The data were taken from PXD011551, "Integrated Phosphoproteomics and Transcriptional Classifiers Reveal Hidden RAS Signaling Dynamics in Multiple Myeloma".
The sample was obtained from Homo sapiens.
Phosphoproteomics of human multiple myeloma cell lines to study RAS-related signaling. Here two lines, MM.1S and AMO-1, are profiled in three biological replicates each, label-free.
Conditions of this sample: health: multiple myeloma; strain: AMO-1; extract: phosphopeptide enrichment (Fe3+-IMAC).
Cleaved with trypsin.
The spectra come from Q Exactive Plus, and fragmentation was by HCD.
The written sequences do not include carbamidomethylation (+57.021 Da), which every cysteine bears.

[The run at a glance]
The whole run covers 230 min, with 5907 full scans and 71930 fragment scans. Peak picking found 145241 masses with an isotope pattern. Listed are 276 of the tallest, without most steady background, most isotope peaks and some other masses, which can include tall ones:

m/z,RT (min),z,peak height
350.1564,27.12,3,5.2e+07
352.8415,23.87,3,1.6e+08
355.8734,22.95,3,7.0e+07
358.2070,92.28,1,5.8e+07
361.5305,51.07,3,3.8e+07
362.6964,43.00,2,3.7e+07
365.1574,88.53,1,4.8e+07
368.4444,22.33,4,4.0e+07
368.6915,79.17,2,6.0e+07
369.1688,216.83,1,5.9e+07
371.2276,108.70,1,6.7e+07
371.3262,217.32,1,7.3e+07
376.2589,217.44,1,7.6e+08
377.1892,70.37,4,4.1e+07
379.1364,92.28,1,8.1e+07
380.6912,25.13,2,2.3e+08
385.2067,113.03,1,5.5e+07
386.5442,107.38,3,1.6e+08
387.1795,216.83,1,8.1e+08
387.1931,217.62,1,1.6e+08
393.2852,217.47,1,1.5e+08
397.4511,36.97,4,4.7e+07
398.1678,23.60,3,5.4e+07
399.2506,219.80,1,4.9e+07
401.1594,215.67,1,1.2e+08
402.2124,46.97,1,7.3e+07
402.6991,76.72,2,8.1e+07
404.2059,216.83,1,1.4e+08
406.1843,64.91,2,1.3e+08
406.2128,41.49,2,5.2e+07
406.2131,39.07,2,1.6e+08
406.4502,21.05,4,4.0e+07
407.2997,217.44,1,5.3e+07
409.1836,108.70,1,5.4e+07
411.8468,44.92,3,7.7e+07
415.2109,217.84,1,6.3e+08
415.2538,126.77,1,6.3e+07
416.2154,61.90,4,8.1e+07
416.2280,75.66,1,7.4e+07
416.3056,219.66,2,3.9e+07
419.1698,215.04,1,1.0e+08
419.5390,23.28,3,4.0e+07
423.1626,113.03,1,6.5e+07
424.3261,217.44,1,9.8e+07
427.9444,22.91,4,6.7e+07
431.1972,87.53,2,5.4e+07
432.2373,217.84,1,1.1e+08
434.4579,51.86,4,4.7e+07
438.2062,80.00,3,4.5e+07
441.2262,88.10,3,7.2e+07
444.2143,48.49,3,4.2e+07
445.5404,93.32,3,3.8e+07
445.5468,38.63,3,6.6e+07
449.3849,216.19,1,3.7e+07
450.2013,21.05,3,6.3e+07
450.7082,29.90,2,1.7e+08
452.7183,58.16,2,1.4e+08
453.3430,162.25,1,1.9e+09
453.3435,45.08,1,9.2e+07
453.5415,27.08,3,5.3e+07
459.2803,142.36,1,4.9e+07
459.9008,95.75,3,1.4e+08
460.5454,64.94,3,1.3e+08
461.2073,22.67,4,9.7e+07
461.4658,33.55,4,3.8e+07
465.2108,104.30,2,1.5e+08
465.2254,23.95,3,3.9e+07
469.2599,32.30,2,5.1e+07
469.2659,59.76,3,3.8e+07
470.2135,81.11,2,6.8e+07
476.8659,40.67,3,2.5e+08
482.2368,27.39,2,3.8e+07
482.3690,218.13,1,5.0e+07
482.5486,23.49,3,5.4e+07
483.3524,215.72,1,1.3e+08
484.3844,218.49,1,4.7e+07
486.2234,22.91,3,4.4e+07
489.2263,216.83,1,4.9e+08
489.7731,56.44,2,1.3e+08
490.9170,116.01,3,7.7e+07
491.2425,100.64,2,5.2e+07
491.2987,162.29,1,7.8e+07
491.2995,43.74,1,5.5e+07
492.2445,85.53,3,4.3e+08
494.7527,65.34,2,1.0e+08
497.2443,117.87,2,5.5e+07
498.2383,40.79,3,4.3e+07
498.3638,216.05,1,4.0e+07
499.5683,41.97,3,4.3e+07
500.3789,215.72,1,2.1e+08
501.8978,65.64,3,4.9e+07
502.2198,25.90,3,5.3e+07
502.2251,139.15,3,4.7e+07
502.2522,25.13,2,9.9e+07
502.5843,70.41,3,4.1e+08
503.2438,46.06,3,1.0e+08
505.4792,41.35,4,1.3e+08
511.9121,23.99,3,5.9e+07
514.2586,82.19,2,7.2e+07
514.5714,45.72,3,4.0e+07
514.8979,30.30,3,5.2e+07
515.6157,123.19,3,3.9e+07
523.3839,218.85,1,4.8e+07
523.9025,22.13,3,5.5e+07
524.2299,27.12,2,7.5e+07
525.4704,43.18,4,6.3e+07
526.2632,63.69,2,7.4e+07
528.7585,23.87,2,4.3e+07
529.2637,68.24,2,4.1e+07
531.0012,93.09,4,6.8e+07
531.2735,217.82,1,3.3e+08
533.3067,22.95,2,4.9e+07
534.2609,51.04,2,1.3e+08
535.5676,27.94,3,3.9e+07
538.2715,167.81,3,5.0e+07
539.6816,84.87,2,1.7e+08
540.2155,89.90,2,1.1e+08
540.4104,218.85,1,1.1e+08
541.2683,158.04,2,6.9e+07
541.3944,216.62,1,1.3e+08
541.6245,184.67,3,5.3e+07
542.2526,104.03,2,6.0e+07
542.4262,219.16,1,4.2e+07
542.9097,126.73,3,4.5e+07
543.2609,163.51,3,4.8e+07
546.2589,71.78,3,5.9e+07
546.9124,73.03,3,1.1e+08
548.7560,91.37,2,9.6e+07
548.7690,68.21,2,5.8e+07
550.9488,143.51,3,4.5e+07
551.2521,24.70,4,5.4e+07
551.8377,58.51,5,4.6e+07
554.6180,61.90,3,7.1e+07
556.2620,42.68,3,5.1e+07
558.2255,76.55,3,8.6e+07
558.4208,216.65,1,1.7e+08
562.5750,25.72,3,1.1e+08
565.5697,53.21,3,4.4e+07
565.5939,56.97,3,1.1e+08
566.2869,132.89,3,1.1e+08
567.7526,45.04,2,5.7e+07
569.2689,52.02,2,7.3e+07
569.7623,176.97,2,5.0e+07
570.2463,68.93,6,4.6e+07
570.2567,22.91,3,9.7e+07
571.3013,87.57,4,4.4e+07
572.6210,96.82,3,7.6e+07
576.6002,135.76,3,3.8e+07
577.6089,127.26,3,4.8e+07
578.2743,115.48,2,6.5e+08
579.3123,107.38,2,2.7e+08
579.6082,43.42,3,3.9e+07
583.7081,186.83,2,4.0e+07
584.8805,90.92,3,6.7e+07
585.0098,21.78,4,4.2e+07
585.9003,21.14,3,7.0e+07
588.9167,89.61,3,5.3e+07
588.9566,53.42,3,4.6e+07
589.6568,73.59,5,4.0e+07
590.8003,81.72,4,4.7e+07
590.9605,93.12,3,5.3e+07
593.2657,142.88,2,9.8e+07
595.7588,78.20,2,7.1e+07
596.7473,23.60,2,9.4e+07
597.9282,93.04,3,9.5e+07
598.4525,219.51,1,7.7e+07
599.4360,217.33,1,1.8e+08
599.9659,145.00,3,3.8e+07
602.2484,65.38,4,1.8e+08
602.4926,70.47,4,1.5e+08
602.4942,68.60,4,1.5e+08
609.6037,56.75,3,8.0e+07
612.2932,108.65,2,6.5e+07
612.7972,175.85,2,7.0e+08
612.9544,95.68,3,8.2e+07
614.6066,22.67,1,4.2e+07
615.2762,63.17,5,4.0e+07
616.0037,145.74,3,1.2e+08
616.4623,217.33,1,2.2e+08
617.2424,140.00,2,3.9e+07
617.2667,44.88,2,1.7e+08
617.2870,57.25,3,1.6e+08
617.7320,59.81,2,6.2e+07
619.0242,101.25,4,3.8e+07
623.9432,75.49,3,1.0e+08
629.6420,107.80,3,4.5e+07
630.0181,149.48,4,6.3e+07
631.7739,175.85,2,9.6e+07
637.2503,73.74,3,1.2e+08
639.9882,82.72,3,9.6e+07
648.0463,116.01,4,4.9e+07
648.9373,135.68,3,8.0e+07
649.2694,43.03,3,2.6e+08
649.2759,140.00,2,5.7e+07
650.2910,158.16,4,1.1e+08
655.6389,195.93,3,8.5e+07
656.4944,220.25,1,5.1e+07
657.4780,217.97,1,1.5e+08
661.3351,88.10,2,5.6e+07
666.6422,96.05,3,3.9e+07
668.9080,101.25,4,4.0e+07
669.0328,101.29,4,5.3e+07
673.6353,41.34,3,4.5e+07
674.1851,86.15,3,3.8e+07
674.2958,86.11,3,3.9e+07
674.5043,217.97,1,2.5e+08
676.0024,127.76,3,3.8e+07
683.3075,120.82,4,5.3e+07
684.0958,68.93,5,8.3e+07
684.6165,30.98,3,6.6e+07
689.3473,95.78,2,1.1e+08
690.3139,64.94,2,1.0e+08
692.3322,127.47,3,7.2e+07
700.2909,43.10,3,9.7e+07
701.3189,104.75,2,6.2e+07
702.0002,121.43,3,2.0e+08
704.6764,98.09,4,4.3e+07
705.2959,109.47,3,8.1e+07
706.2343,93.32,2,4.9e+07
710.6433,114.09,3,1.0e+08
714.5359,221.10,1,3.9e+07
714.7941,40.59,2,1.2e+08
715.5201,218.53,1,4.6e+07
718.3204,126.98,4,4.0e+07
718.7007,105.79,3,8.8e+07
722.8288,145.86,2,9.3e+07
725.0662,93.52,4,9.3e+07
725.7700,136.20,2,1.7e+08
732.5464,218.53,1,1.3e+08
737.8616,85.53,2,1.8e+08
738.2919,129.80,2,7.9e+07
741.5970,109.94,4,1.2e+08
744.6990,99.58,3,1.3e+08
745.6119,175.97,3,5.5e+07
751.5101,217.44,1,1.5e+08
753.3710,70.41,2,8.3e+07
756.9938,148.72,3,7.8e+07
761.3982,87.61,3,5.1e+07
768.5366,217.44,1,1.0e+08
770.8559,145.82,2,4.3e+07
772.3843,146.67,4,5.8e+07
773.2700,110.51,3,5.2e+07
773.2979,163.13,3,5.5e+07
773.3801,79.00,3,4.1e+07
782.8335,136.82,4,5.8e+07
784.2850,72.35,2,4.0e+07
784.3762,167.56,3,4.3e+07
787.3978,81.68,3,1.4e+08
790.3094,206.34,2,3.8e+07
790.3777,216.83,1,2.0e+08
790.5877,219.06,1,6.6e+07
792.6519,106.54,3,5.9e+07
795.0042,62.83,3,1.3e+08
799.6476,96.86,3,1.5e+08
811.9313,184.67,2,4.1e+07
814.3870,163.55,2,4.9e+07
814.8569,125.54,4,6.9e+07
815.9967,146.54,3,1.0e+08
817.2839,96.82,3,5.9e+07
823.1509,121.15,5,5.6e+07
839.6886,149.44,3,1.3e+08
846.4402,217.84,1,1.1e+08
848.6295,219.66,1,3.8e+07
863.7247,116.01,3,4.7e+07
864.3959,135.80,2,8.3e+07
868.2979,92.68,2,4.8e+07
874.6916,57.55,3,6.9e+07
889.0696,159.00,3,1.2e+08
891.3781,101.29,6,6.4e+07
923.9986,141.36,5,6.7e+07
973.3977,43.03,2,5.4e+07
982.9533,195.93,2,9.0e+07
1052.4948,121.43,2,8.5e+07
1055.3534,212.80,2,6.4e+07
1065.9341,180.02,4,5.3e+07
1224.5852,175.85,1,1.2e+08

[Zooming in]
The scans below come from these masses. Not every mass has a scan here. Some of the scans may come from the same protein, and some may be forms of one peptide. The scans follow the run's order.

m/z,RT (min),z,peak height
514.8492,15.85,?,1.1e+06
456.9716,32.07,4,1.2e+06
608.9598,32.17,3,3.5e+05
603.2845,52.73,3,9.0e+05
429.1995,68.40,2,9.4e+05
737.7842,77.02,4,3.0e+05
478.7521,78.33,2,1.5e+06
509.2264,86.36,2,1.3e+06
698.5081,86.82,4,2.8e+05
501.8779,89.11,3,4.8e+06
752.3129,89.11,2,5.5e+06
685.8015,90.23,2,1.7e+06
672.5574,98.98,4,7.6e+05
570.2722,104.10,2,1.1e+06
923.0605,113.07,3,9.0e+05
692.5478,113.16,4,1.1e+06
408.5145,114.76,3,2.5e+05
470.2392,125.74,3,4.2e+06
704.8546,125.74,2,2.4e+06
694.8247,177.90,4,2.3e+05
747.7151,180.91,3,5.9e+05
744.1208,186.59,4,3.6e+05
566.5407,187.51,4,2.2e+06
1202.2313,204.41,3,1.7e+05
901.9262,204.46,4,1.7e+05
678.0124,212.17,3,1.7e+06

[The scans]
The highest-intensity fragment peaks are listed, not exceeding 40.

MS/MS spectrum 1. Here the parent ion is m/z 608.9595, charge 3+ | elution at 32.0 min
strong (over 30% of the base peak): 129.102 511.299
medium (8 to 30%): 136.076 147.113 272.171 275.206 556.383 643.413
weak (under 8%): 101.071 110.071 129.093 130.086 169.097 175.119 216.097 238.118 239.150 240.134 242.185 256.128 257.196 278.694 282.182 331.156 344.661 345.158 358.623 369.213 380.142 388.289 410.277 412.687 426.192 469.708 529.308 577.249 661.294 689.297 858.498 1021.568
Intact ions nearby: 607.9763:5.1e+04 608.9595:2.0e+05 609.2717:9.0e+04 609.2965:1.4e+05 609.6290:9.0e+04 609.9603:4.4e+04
Shortlist:
  QKS[Phospho]DHGAYSQSPAIKK [85%]
  other [15%]
Source protein: DDB1- and CUL4-associated factor 1 (DCAF1, Q9Y4B6)
What each peak is: 101.071 (a1), 110.071 (imm H), 129.102 (y1-H2O), 130.086 (y1-NH3), 136.076 (imm Y), 147.113 (y1), 238.118 (internal-SPA-H2O), 239.150 (b2-H2O), 240.134 (b2-NH3), 256.128 (internal-SPA), 257.196 (y2-H2O), 275.206 (y2), 278.694 (y5^2), 282.182 (internal-PAI), 358.623 (b6-NH3^2), 369.213 (internal-SPAI), 388.289 (y3), 410.277 (internal-PAIK), 556.383 (y5), 643.413 (y6), 858.498 (y8), 1021.568 (y9)

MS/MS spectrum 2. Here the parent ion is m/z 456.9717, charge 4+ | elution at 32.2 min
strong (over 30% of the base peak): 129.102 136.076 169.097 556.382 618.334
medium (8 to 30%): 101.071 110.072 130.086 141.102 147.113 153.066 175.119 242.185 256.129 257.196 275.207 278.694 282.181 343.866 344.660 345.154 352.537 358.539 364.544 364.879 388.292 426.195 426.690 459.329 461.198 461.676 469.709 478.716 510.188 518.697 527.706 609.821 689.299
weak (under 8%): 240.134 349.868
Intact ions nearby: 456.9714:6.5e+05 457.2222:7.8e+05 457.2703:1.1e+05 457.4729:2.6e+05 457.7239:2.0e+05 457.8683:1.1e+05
Shortlist:
  QKSDHGAYS[Phospho]QSPAIKK [30%]
  QKS[Phospho]DHGAYSQSPAIKK [25%]
  QKSDHGAYSQS[Phospho]PAIKK [20%]
  QKSDHGAY[Phospho]SQSPAIKK [10%]
The peaks do not settle the modification site.
Source protein: DDB1- and CUL4-associated factor 1 (DCAF1, Q9Y4B6)
What each peak is for the leading candidate: 101.071 (a1), 110.072 (imm H), 129.102 (y1-H2O), 130.086 (y1-NH3), 136.076 (imm Y), 147.113 (y1), 240.134 (b2-NH3), 256.129 (internal-SPA), 257.196 (y2-H2O), 275.207 (y2), 278.694 (y5^2), 282.181 (internal-PAI), 388.292 (y3), 459.329 (y4), 478.716 (b9-H3PO4^2), 518.697 (b9-H2O^2), 527.706 (b9^2), 556.382 (y5)

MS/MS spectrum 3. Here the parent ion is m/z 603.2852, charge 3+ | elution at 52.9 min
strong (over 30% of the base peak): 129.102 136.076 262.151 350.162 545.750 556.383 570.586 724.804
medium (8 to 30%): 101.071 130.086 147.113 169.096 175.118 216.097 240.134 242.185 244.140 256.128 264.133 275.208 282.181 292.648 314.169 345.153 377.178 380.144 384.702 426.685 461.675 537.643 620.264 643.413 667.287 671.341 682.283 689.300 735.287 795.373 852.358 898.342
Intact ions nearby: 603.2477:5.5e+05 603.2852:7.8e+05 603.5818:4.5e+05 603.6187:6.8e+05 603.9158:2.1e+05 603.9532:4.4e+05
Relative to scan 1, the neutral mass is about 17.02 Da lighter. Shared peaks include that scan's y1, y2, y5 and y6.
Shortlist:
  [Gln->pyro-Glu]-QKS[Phospho]DHGAYSQSPAIKK [85%]
  other [15%]
Source protein: DDB1- and CUL4-associated factor 1 (DCAF1, Q9Y4B6)
What each peak is: 101.071 (imm Q), 129.102 (y1-H2O), 130.086 (y1-NH3), 136.076 (imm Y), 147.113 (y1), 240.134 (b2), 256.128 (internal-SPA), 275.208 (y2), 282.181 (internal-PAI), 345.153 (b7-H3PO4^2), 426.685 (b8-H3PO4^2), 556.383 (y5), 643.413 (y6), 689.300 (b7-H3PO4), 852.358 (b8-H3PO4)

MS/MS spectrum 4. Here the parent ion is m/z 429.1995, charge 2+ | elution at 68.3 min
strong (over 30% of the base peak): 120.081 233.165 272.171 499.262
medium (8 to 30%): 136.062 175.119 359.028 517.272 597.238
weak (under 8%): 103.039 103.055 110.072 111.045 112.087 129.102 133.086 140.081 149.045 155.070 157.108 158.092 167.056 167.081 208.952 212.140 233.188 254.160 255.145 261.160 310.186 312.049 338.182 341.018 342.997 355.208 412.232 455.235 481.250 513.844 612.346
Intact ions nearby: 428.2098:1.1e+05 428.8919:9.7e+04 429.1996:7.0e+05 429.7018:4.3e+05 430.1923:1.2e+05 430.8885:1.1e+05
Shortlist:
  FISGT[Phospho]PR [75%]
  FIS[Phospho]GTPR [20%]
The peaks do not settle the modification site.
Source protein: DDB1- and CUL4-associated factor 1 (DCAF1, Q9Y4B6)
What each peak is for the leading candidate: 112.087 (imm R-NH3), 120.081 (imm F), 157.108 (y1-H2O), 158.092 (y1-NH3), 175.119 (y1), 233.165 (a2), 254.160 (y2-H2O), 255.145 (y2-NH3), 261.160 (b2), 272.171 (y2), 355.208 (y3-H3PO4), 412.232 (y4-H3PO4), 499.262 (y5-H3PO4), 597.238 (y5), 612.346 (y6-H3PO4)

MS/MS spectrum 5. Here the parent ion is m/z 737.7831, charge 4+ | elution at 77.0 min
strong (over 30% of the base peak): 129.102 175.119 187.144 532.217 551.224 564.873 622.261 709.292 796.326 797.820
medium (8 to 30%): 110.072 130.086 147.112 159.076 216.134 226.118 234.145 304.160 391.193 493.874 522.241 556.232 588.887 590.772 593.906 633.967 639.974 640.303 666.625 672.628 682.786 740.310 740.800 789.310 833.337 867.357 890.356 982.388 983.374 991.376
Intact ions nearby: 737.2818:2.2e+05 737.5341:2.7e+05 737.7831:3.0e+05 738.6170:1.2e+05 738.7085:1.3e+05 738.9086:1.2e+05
Shortlist:
  RRYESYGMHS[Phospho]DDDANSDASSACSER with an M+2 precursor [95%]
Source protein: CLIP-associating protein 2 (CLASP2, O75122)
What each peak is: 110.072 (imm H), 159.076 (internal-AS), 175.119 (y1), 304.160 (y2), 391.193 (y3), 522.241 (b8^2), 551.224 (y4), 564.873 (b13^3), 590.772 (b9^2), 622.261 (y5), 682.786 (b11-H3PO4^2), 709.292 (y6), 740.310 (b12-H3PO4^2), 796.326 (y7), 797.820 (b13-H3PO4^2), 833.337 (b14-H3PO4^2), 867.357 (y8), 890.356 (b15-H3PO4^2), 982.388 (y9), 991.376 (b17-H3PO4^2)

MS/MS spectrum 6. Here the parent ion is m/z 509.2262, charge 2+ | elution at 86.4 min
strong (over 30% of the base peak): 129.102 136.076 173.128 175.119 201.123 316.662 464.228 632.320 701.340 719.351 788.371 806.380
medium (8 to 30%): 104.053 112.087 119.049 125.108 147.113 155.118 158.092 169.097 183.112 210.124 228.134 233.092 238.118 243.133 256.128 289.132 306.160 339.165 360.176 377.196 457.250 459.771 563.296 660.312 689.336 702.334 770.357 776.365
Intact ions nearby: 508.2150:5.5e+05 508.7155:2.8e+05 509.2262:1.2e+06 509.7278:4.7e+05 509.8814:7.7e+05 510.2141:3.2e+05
Shortlist:
  LSSS[Phospho]VSAMR [95%]
Source protein: CLIP-associating protein 2 (CLASP2, O75122)
What each peak is: 104.053 (imm M), 112.087 (imm R-NH3), 158.092 (y1-NH3), 173.128 (a2), 175.119 (y1), 183.112 (b2-H2O), 201.123 (b2), 289.132 (y2-NH3), 306.160 (y2), 316.662 (y6-H3PO4^2), 377.196 (y3), 464.228 (y4), 563.296 (y5), 632.320 (y6-H3PO4), 719.351 (y7-H3PO4), 806.380 (y8-H3PO4)

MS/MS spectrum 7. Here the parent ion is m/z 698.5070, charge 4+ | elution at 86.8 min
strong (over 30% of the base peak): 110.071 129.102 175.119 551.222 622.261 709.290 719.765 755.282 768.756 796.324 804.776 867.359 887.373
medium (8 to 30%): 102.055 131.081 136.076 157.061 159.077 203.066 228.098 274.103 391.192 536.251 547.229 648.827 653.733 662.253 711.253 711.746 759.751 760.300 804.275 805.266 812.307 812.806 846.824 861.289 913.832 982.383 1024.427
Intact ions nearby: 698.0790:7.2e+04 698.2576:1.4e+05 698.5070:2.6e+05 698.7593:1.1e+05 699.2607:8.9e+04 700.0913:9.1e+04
Shortlist:
  RYESYGMHS[Phospho]DDDANSDASSACSER with an M+1 precursor [95%]
Source protein: CLIP-associating protein 2 (CLASP2, O75122)
What each peak is: 102.055 (imm E), 110.071 (imm H), 131.081 (internal-AS-CO), 136.076 (imm Y), 159.077 (internal-AS), 175.119 (y1), 203.066 (internal-SD), 274.103 (internal-SDA), 391.192 (y3), 536.251 (b4), 547.229 (b9-H3PO4^2), 551.222 (y4), 622.261 (y5), 653.733 (b10^2), 662.253 (b11-H3PO4^2), 709.290 (y6), 711.253 (b11^2), 719.765 (b12-H3PO4^2), 755.282 (b13-H3PO4^2), 759.751 (b12-H2O^2), 768.756 (b12^2), 796.324 (y7), 804.275 (b13^2), 804.776 (b13^2 13C), 812.307 (b14-H3PO4^2), 812.806 (b14-H3PO4^2 13C), 861.289 (b14^2), 867.359 (y8), 887.373 (b7), 982.383 (y9), 1024.427 (b8)

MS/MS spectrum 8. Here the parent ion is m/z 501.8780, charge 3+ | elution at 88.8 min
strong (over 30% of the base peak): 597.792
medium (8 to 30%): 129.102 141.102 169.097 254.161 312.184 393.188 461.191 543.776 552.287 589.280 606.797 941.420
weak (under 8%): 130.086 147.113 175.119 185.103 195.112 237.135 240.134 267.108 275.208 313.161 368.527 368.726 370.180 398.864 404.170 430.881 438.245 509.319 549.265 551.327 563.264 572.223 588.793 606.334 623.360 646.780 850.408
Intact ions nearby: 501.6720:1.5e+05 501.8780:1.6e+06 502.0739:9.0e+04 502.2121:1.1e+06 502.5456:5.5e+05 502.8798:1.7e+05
Shortlist:
  IPRPSVS[Phospho]QGCS[Phospho]R [85%]
  other [15%]
Source protein: CLIP-associating protein 2 (CLASP2, O75122)
What each peak is: 175.119 (y1), 404.170 (y3-H3PO4), 461.191 (y4-H3PO4), 551.327 (b5), 646.780 (y11-H3PO4^2)

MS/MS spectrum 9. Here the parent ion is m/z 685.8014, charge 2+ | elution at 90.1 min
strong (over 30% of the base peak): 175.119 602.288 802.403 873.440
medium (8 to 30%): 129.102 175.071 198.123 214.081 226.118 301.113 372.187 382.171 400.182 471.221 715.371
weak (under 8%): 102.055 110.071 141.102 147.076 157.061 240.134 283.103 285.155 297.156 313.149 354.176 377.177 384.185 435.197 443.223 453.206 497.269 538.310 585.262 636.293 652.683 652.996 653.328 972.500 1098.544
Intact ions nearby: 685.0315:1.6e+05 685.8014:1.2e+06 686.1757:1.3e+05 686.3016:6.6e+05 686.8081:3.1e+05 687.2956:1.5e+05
Shortlist:
  SSGS[Phospho]VASLPQSDR [80%]
  SS[Phospho]GSVASLPQSDR [10%]
  S[Phospho]SGSVASLPQSDR [5%]
The peaks do not settle the modification site.
Source protein: CLIP-associating protein 2 (CLASP2, O75122)
What each peak is for the leading candidate: 147.076 (a2), 157.061 (b2-H2O), 175.071 (b2), 175.119 (y1), 198.123 (internal-PQ-CO), 214.081 (b3-H2O), 226.118 (internal-PQ), 301.113 (b4-H3PO4), 313.149 (internal-PQS), 377.177 (y3), 400.182 (b5-H3PO4), 471.221 (b6-H3PO4), 585.262 (y5-NH3), 602.288 (y5), 715.371 (y6), 802.403 (y7), 873.440 (y8), 972.500 (y9), 1098.544 (y11-H3PO4)

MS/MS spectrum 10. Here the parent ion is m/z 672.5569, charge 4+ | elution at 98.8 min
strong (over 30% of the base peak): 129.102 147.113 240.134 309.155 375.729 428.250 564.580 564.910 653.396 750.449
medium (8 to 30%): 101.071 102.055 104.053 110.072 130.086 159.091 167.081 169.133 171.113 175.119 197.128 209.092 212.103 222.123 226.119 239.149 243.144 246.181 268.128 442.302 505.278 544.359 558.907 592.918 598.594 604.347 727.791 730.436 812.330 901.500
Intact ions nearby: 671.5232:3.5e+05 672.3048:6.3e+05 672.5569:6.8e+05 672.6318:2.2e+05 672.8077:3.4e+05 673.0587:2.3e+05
Shortlist:
  QKSNS[Phospho]QSDSHDEEVSPTPPNPVVK with an M+1 precursor [20%]
  QKSNSQSDS[Phospho]HDEEVSPTPPNPVVK with an M+1 precursor [20%]
  QKSNSQS[Phospho]DSHDEEVSPTPPNPVVK with an M+1 precursor [20%]
  QKS[Phospho]NSQSDSHDEEVSPTPPNPVVK with an M+1 precursor [15%]
  other [25%]
The peaks do not settle the modification site.
Source protein: cAMP-dependent protein kinase type I-beta regulatory subunit (PRKAR1B, P31321), if the peptide is right
What each peak is for the leading candidate: 101.071 (a1), 102.055 (imm E), 110.072 (imm H), 129.102 (y1-H2O), 130.086 (y1-NH3), 147.113 (y1), 169.133 (internal-PV-CO), 197.128 (internal-PV), 212.103 (internal-PN), 239.149 (b2-H2O), 240.134 (b2-NH3), 246.181 (y2), 309.155 (internal-PPN), 375.729 (y7^2), 442.302 (y4), 505.278 (internal-PPNPV), 604.347 (internal-PPNPVV), 653.396 (y6), 727.791 (b13-H3PO4^2), 750.449 (y7)

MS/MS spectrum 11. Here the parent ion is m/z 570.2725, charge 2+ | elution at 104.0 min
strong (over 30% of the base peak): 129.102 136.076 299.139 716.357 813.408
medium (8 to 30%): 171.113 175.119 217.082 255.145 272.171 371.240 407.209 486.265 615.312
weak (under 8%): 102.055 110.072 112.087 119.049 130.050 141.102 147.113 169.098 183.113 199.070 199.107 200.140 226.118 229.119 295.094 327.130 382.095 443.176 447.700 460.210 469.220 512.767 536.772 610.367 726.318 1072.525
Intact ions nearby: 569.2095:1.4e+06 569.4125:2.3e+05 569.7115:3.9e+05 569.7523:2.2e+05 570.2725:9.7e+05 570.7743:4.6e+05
Shortlist:
  YYPTEDVPR [99%]
Source protein: Large ribosomal subunit protein eL6 (RPL6, Q02878)
What each peak is: 102.055 (imm E), 112.087 (imm R-NH3), 136.076 (imm Y), 171.113 (internal-PT-CO), 175.119 (y1), 199.107 (internal-PT), 255.145 (y2-NH3), 272.171 (y2), 299.139 (a2), 327.130 (b2), 371.240 (y3), 407.209 (y7^2), 443.176 (internal-PTED), 486.265 (y4), 615.312 (y5), 716.357 (y6), 813.408 (y7)

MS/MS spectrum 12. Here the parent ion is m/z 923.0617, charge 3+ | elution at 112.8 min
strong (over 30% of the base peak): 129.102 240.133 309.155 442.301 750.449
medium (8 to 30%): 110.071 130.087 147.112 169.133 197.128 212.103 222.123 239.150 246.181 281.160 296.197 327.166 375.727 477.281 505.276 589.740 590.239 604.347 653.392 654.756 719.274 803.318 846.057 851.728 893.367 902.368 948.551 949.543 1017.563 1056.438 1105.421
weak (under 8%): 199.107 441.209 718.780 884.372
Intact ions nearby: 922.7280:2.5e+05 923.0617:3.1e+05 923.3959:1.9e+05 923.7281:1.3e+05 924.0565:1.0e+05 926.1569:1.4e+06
Shortlist:
  QKSNS[Phospho]QSDSHDEEVS[Phospho]PTPPNPVVK with an M+1 precursor [35%]
  QKSNSQSDS[Phospho]HDEEVS[Phospho]PTPPNPVVK with an M+1 precursor [25%]
  QKSNSQS[Phospho]DSHDEEVS[Phospho]PTPPNPVVK with an M+1 precursor [25%]
  other [15%]
The peaks do not settle the modification site.
Source protein: cAMP-dependent protein kinase type I-beta regulatory subunit (PRKAR1B, P31321), if the peptide is right
What each peak is for the leading candidate: 110.071 (imm H), 129.102 (y1-H2O), 130.087 (y1-NH3), 147.112 (y1), 169.133 (internal-PV-CO), 197.128 (internal-PV), 199.107 (internal-PT), 212.103 (internal-PN), 239.150 (b2-H2O), 240.133 (b2-NH3), 246.181 (y2), 296.197 (internal-PVV), 309.155 (internal-PPN), 327.166 (b3-NH3), 375.727 (y7^2), 441.209 (b4-NH3), 442.301 (y4), 505.276 (internal-PPNPV), 604.347 (internal-PPNPVV), 653.392 (y6), 750.449 (y7), 948.551 (y9), 1017.563 (y10-H3PO4)

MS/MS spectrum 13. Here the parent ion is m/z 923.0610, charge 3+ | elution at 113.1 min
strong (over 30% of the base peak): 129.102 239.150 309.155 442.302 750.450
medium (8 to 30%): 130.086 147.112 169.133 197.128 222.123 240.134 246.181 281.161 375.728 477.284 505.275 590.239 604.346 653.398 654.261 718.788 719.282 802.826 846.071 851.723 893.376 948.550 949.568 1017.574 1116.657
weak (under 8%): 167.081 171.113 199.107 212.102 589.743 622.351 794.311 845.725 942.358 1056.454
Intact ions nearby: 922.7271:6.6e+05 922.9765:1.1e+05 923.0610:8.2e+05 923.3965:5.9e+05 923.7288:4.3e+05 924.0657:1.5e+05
Shortlist:
  QKS[Phospho]NSQSDSHDEEVS[Phospho]PTPPNPVVK with an M+1 precursor [25%]
  QKSNS[Phospho]QSDSHDEEVS[Phospho]PTPPNPVVK with an M+1 precursor [25%]
  QKSNSQS[Phospho]DSHDEEVS[Phospho]PTPPNPVVK with an M+1 precursor [20%]
  QKSNSQSDS[Phospho]HDEEVS[Phospho]PTPPNPVVK with an M+1 precursor [20%]
  other [10%]
The peaks do not settle the modification site.
Source protein: cAMP-dependent protein kinase type I-beta regulatory subunit (PRKAR1B, P31321)
What each peak is for the leading candidate: 129.102 (y1-H2O), 130.086 (y1-NH3), 147.112 (y1), 169.133 (internal-PV-CO), 171.113 (internal-PT-CO), 197.128 (internal-PV), 199.107 (internal-PT), 212.102 (internal-PN), 239.150 (b2-H2O), 240.134 (b2-NH3), 246.181 (y2), 309.155 (internal-PPN), 375.728 (y7^2), 442.302 (y4), 505.275 (internal-PPNPV), 604.346 (internal-PPNPVV), 653.398 (y6), 750.450 (y7), 948.550 (y9), 1017.574 (y10-H3PO4)

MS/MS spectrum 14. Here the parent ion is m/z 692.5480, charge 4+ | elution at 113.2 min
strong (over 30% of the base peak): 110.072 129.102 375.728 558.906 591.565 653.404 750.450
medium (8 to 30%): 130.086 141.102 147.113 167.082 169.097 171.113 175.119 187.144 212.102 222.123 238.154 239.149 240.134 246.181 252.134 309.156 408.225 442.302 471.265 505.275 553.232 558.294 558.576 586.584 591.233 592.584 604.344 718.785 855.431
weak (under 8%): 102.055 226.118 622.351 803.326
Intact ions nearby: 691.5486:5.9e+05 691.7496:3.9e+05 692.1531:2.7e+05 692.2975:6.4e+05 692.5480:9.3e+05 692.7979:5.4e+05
Shortlist:
  QKSNSQSDSHDEEVS[Phospho]PT[Phospho]PPNPVVK with an M+1 precursor [10%]
  QKSNS[Phospho]QSDSHDEEVS[Phospho]PTPPNPVVK with an M+1 precursor [10%]
  QKSNSQS[Phospho]DSHDEEVS[Phospho]PTPPNPVVK with an M+1 precursor [5%]
  QKSNSQSDS[Phospho]HDEEVS[Phospho]PTPPNPVVK with an M+1 precursor [5%]
  other [70%]
The peaks do not settle the modification site.
Source protein: cAMP-dependent protein kinase type I-beta regulatory subunit (PRKAR1B, P31321), if the peptide is right
What each peak is for the leading candidate: 102.055 (imm E), 110.072 (imm H), 129.102 (y1-H2O), 130.086 (y1-NH3), 147.113 (y1), 212.102 (internal-PN), 239.149 (b2-H2O), 240.134 (b2-NH3), 246.181 (y2), 309.156 (internal-PPN), 375.728 (y7^2), 408.225 (internal-PNPV), 442.302 (y4), 505.275 (internal-PPNPV), 604.344 (internal-PPNPVV), 750.450 (y7)

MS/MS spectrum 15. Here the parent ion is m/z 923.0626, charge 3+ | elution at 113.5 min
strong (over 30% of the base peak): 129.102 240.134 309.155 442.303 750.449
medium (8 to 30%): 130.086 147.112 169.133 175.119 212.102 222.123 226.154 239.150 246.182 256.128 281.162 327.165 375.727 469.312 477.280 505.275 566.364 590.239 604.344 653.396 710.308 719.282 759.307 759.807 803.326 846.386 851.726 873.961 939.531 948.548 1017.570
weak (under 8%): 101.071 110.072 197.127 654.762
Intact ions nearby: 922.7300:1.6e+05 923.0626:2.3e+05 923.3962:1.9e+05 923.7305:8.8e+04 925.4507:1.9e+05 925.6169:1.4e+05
Shortlist:
  QKSNS[Phospho]QSDSHDEEVS[Phospho]PTPPNPVVK with an M+1 precursor [30%]
  QKSNSQSDS[Phospho]HDEEVS[Phospho]PTPPNPVVK with an M+1 precursor [25%]
  QKSNSQS[Phospho]DSHDEEVS[Phospho]PTPPNPVVK with an M+1 precursor [25%]
  QKS[Phospho]NSQSDSHDEEVS[Phospho]PTPPNPVVK with an M+1 precursor [10%]
  other [10%]
The peaks do not settle the modification site.
Source protein: cAMP-dependent protein kinase type I-beta regulatory subunit (PRKAR1B, P31321)
What each peak is for the leading candidate: 101.071 (a1), 110.072 (imm H), 129.102 (y1-H2O), 130.086 (y1-NH3), 147.112 (y1), 169.133 (internal-PV-CO), 197.127 (internal-PV), 212.102 (internal-PN), 239.150 (b2-H2O), 240.134 (b2-NH3), 246.182 (y2), 309.155 (internal-PPN), 327.165 (b3-NH3), 375.727 (y7^2), 442.303 (y4), 505.275 (internal-PPNPV), 604.344 (internal-PPNPVV), 653.396 (y6), 750.449 (y7), 948.548 (y9), 1017.570 (y10-H3PO4)

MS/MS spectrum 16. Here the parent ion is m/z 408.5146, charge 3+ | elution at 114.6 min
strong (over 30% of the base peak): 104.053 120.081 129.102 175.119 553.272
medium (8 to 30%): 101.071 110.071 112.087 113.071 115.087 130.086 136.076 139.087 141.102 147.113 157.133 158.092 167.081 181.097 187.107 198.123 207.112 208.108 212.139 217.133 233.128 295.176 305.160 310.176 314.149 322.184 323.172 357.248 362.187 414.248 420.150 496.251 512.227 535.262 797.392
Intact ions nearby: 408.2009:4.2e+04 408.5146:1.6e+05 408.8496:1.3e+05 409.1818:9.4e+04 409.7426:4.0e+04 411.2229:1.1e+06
Shortlist:
  MKS[Phospho]PFGSSFR [90%]
Source protein: DDB1- and CUL4-associated factor 1 (DCAF1, Q9Y4B6)
What each peak is: 104.053 (imm M), 112.087 (imm R-NH3), 120.081 (imm F), 158.092 (y1-NH3), 175.119 (y1), 305.160 (y2-NH3), 322.184 (y2), 496.251 (y4), 535.262 (y5-H2O), 553.272 (y5), 797.392 (y7)

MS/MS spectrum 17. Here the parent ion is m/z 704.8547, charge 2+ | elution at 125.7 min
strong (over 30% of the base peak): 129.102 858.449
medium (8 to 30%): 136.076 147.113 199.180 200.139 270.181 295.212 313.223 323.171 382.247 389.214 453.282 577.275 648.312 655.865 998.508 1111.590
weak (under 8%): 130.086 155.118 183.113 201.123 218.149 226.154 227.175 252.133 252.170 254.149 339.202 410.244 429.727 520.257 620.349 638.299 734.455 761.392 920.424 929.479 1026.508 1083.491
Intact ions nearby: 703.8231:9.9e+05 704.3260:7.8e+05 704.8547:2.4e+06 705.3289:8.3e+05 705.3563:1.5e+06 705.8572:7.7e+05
Shortlist:
  AKLS[Phospho]APLAGMGNAK [99%]
Source protein: CLIP-associating protein 2 (CLASP2, O75122)
What each peak is: 129.102 (y1-H2O), 130.086 (y1-NH3), 147.113 (y1), 183.113 (b2-NH3), 200.139 (b2), 201.123 (y2-NH3), 218.149 (y2), 295.212 (b3-H2O), 313.223 (b3), 339.202 (internal-PLAG), 382.247 (b4-H3PO4), 389.214 (y4), 429.727 (y9^2), 453.282 (b5-H3PO4), 520.257 (y5), 577.275 (y6), 620.349 (y13-H3PO4^2), 648.312 (b6), 655.865 (p-H3PO4^2), 734.455 (b8-H3PO4), 761.392 (b7), 858.449 (y9), 929.479 (y10), 998.508 (y11-H3PO4), 1111.590 (y12-H3PO4)

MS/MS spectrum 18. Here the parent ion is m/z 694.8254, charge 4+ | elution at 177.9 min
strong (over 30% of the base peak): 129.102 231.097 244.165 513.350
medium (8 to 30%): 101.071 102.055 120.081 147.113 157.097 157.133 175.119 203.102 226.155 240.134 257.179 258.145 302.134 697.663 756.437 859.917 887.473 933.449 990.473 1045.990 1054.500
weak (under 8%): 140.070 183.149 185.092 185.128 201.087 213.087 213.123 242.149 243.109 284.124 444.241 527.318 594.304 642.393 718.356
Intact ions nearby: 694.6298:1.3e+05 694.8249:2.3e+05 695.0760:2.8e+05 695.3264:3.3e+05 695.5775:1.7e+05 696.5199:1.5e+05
Shortlist:
  GVTEAIQNFS[Phospho]FRSQEDMNEPLKR [55%]
  GVTEAIQNFSFRS[Phospho]QEDMNEPLKR [40%]
The peaks do not settle the modification site.
Source protein: CLIP-associating protein 2 (CLASP2, O75122)
What each peak is for the leading candidate: 101.071 (imm Q), 102.055 (imm E), 120.081 (imm F), 129.102 (a2), 157.097 (b2), 157.133 (internal-AI-CO), 175.119 (y1), 185.128 (internal-AI), 201.087 (internal-EA), 203.102 (internal-TE-CO), 213.087 (internal-TE-H2O), 231.097 (internal-TE), 240.134 (b3-H2O), 242.149 (internal-IQ), 243.109 (internal-QN), 257.179 (y4^2), 258.145 (b3), 284.124 (internal-TEA-H2O), 302.134 (internal-TEA), 444.241 (y7^2), 513.350 (y4), 642.393 (y5), 756.437 (y6), 859.917 (y14-H3PO4^2), 887.473 (y7), 933.449 (y15-H3PO4^2), 990.473 (y16-H3PO4^2), 1054.500 (y17-H3PO4^2)

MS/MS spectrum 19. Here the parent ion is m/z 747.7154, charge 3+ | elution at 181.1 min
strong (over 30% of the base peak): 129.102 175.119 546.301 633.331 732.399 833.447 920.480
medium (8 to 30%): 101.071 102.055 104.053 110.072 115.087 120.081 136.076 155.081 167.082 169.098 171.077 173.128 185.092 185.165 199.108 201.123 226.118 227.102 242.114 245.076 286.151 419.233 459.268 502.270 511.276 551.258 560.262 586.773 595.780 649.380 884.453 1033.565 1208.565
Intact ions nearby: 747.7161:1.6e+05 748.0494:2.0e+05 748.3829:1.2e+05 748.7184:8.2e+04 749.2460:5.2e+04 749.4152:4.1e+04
Shortlist:
  SGS[Phospho]PGRVLTTTALSTVSSGVQR [60%]
  S[Phospho]GSPGRVLTTTALSTVSSGVQR [20%]
  SGSPGRVLT[Phospho]TTALSTVSSGVQR [10%]
The peaks do not settle the modification site.
Source protein: CLIP-associating protein 2 (CLASP2, O75122)
What each peak is for the leading candidate: 101.071 (imm Q), 155.081 (internal-PG), 173.128 (internal-LS-CO), 175.119 (y1), 201.123 (internal-LS), 286.151 (y2-NH3), 419.233 (b9-H3PO4^2), 459.268 (y4), 546.301 (y5), 560.262 (b11-H2O^2), 595.780 (b12-H2O^2), 633.331 (y6), 732.399 (y7), 833.447 (y8), 920.480 (y9), 1033.565 (y10), 1208.565 (b12)

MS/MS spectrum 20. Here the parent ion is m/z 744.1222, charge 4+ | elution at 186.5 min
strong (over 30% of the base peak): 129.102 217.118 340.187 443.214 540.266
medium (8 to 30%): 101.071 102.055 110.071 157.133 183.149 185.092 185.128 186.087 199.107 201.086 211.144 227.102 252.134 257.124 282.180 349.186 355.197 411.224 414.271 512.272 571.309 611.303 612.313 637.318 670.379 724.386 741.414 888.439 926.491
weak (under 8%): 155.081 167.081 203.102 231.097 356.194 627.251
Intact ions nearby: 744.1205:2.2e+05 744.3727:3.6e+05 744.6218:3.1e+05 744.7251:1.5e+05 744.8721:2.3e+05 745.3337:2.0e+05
Shortlist:
  ALPLEAEPPPGPPS[Phospho]PSVTTEGQAVKPEPT [60%]
  ALPLEAEPPPGPPSPS[Phospho]VTTEGQAVKPEPT [15%]
  ALPLEAEPPPGPPSPSVT[Phospho]TEGQAVKPEPT [5%]
  ALPLEAEPPPGPPSPSVTT[Phospho]EGQAVKPEPT [5%]
The peaks do not settle the modification site.
Source protein: Zinc finger protein 276 (ZNF276, Q8N554)
What each peak is for the leading candidate: 101.071 (imm Q), 102.055 (y1-H2O), 157.133 (a2), 185.128 (b2), 199.107 (y2-H2O), 217.118 (y2), 252.134 (internal-PPG), 257.124 (internal-GQA), 282.180 (b3), 340.187 (internal-PLE), 349.186 (internal-PPPG), 355.197 (internal-KPE), 356.194 (internal-GQAV), 411.224 (internal-PLEA), 443.214 (y4), 540.266 (internal-PLEAE), 571.309 (y5), 637.318 (internal-PLEAEP), 670.379 (y6), 724.386 (b7), 741.414 (y7), 926.491 (y9)

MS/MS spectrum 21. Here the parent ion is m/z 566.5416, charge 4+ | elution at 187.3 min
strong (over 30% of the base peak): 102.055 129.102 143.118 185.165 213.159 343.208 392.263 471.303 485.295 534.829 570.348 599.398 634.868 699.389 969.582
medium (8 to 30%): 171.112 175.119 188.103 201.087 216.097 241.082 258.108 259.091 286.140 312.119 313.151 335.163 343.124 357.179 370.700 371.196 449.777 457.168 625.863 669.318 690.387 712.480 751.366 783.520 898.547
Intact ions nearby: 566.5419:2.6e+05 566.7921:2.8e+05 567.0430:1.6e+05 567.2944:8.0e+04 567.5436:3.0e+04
Shortlist:
  VLNTGS[Phospho]DVEEAVADALKKPAR [70%]
  VLNT[Phospho]GSDVEEAVADALKKPAR [25%]
The peaks do not settle the modification site.
Source protein: CLIP-associating protein 2 (CLASP2, O75122)
What each peak is for the leading candidate: 102.055 (imm E), 143.118 (internal-AV-CO), 171.112 (internal-AV), 175.119 (y1), 185.165 (a2), 188.103 (internal-NT-CO), 201.087 (internal-EA), 213.159 (b2), 216.097 (internal-NT), 241.082 (internal-EE-H2O), 258.108 (internal-ADA), 259.091 (internal-EE), 286.140 (internal-VAD), 343.208 (y3), 357.179 (internal-AVAD), 392.263 (y7^2), 449.777 (y8^2), 471.303 (y4), 485.295 (y9^2), 534.829 (y10^2), 570.348 (y11^2), 599.398 (y5), 625.863 (y12-H2O^2), 634.868 (y12^2), 669.318 (b7-H3PO4), 690.387 (y13-H2O^2), 699.389 (y13^2), 712.480 (y6), 783.520 (y7), 898.547 (y8), 969.582 (y9)

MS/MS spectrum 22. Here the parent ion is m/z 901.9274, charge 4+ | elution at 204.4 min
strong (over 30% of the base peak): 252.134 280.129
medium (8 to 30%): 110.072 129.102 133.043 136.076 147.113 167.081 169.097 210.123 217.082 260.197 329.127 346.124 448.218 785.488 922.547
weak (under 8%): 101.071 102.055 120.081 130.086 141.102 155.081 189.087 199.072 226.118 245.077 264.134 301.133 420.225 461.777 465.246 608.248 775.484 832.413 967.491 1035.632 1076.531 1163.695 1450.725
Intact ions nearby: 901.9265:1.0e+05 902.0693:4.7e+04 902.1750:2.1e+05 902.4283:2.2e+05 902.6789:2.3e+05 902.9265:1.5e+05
Shortlist:
  [Acetyl]-AS[Phospho]PPACPSEEDESLKGCELYVQLHGIQQVLK [85%]
  other [15%]
Source protein: cAMP-dependent protein kinase type I-beta regulatory subunit (PRKAR1B, P31321)
What each peak is: 101.071 (imm Q), 102.055 (imm E), 110.072 (imm H), 129.102 (y1-H2O), 130.086 (y1-NH3), 133.043 (imm C(cam)), 136.076 (imm Y), 147.113 (y1), 260.197 (y2), 280.129 (b3-H3PO4), 329.127 (internal-PAC), 346.124 (internal-SEE), 448.218 (b5-H3PO4), 461.777 (y8^2), 608.248 (b6-H3PO4), 785.488 (y7), 922.547 (y8), 1035.632 (y9), 1076.531 (y28^3), 1163.695 (y10)

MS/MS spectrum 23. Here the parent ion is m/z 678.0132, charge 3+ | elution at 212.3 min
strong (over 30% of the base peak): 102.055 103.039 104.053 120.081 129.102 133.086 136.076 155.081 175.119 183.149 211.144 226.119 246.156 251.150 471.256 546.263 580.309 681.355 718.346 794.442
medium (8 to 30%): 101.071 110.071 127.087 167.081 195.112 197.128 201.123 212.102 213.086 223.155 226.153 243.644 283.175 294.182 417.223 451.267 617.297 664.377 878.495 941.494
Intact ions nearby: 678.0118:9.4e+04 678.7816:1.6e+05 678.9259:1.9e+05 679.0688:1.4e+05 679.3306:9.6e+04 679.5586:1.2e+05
Shortlist:
  HLPS[Phospho]PPTLDSIITEYLR [70%]
  HLPSPPTLDS[Phospho]IITEYLR [10%]
  HLPSPPT[Phospho]LDSIITEYLR [10%]
The peaks do not settle the modification site.
Source protein: DDB1- and CUL4-associated factor 1 (DCAF1, Q9Y4B6)
What each peak is for the leading candidate: 102.055 (imm E), 110.071 (imm H), 136.076 (imm Y), 175.119 (y1), 223.155 (a2), 251.150 (b2), 417.223 (b4-H3PO4), 451.267 (y3), 580.309 (y4), 681.355 (y5), 794.442 (y6)

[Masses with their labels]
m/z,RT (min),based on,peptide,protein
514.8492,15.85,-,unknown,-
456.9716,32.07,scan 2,QKSDHGAYS[Phospho]QSPAIKK (site uncertain),DCAF1
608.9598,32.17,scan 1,QKS[Phospho]DHGAYSQSPAIKK,DCAF1
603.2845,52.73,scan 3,[Gln->pyro-Glu]-QKS[Phospho]DHGAYSQSPAIKK,DCAF1
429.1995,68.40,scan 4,FISGT[Phospho]PR (site uncertain),DCAF1
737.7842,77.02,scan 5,RRYESYGMHS[Phospho]DDDANSDASSACSER with an M+2 precursor,CLASP2
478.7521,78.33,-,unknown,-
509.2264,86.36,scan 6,LSSS[Phospho]VSAMR,CLASP2
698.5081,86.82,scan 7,RYESYGMHS[Phospho]DDDANSDASSACSER with an M+1 precursor,CLASP2
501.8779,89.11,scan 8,IPRPSVS[Phospho]QGCS[Phospho]R,CLASP2
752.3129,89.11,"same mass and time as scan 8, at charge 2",IPRPSVS[Phospho]QGCS[Phospho]R,CLASP2
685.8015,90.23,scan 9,SSGS[Phospho]VASLPQSDR (site uncertain),CLASP2
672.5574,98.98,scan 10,QKSNS[Phospho]QSDSHDEEVSPTPPNPVVK with an M+1 precursor (only a guess),"PRKAR1B, if the peptide is right"
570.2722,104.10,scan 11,YYPTEDVPR,RPL6
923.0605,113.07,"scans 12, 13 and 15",QKSNS[Phospho]QSDSHDEEVS[Phospho]PTPPNPVVK with an M+1 precursor (only a guess),"PRKAR1B, if the peptide is right"
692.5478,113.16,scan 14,QKSNSQSDSHDEEVS[Phospho]PT[Phospho]PPNPVVK with an M+1 precursor (only a guess),"PRKAR1B, if the peptide is right"
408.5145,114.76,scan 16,MKS[Phospho]PFGSSFR,DCAF1
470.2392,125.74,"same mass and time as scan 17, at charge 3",AKLS[Phospho]APLAGMGNAK,CLASP2
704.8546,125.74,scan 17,AKLS[Phospho]APLAGMGNAK,CLASP2
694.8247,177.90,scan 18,GVTEAIQNFS[Phospho]FRSQEDMNEPLKR (site uncertain),CLASP2
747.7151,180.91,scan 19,SGS[Phospho]PGRVLTTTALSTVSSGVQR (site uncertain),CLASP2
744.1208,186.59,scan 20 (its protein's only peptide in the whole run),ALPLEAEPPPGPPS[Phospho]PSVTTEGQAVKPEPT (site uncertain),ZNF276 (rests on one peptide)
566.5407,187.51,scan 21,VLNTGS[Phospho]DVEEAVADALKKPAR (site uncertain),CLASP2
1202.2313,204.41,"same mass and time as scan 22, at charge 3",[Acetyl]-AS[Phospho]PPACPSEEDESLKGCELYVQLHGIQQVLK,PRKAR1B
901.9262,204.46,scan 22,[Acetyl]-AS[Phospho]PPACPSEEDESLKGCELYVQLHGIQQVLK,PRKAR1B
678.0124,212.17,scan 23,HLPS[Phospho]PPTLDSIITEYLR (site uncertain),DCAF1

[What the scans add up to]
- Scans 1, 2, 3, 4, 16 and 23: 4 peptides of DDB1- and CUL4-associated factor 1 (DCAF1, Q9Y4B6). These scans cover residues 702-708, 977-992, 997-1013 and 1326-1335 of its 1507 residues.
- Scans 5, 6, 7, 8, 9, 17, 18, 19 and 21: 9 peptides of CLIP-associating protein 2 (CLASP2, O75122). These scans cover residues 310-322, 427-440, 461-482, 519-530, 582-636 and 943-965 of its 1294 residues.
- Scans 13, 15 and 22: 2 peptides of cAMP-dependent protein kinase type I-beta regulatory subunit (PRKAR1B, P31321). These scans cover residues 2-32 and 69-92 of its 381 residues. Scans 10, 12 and 14 may belong here too.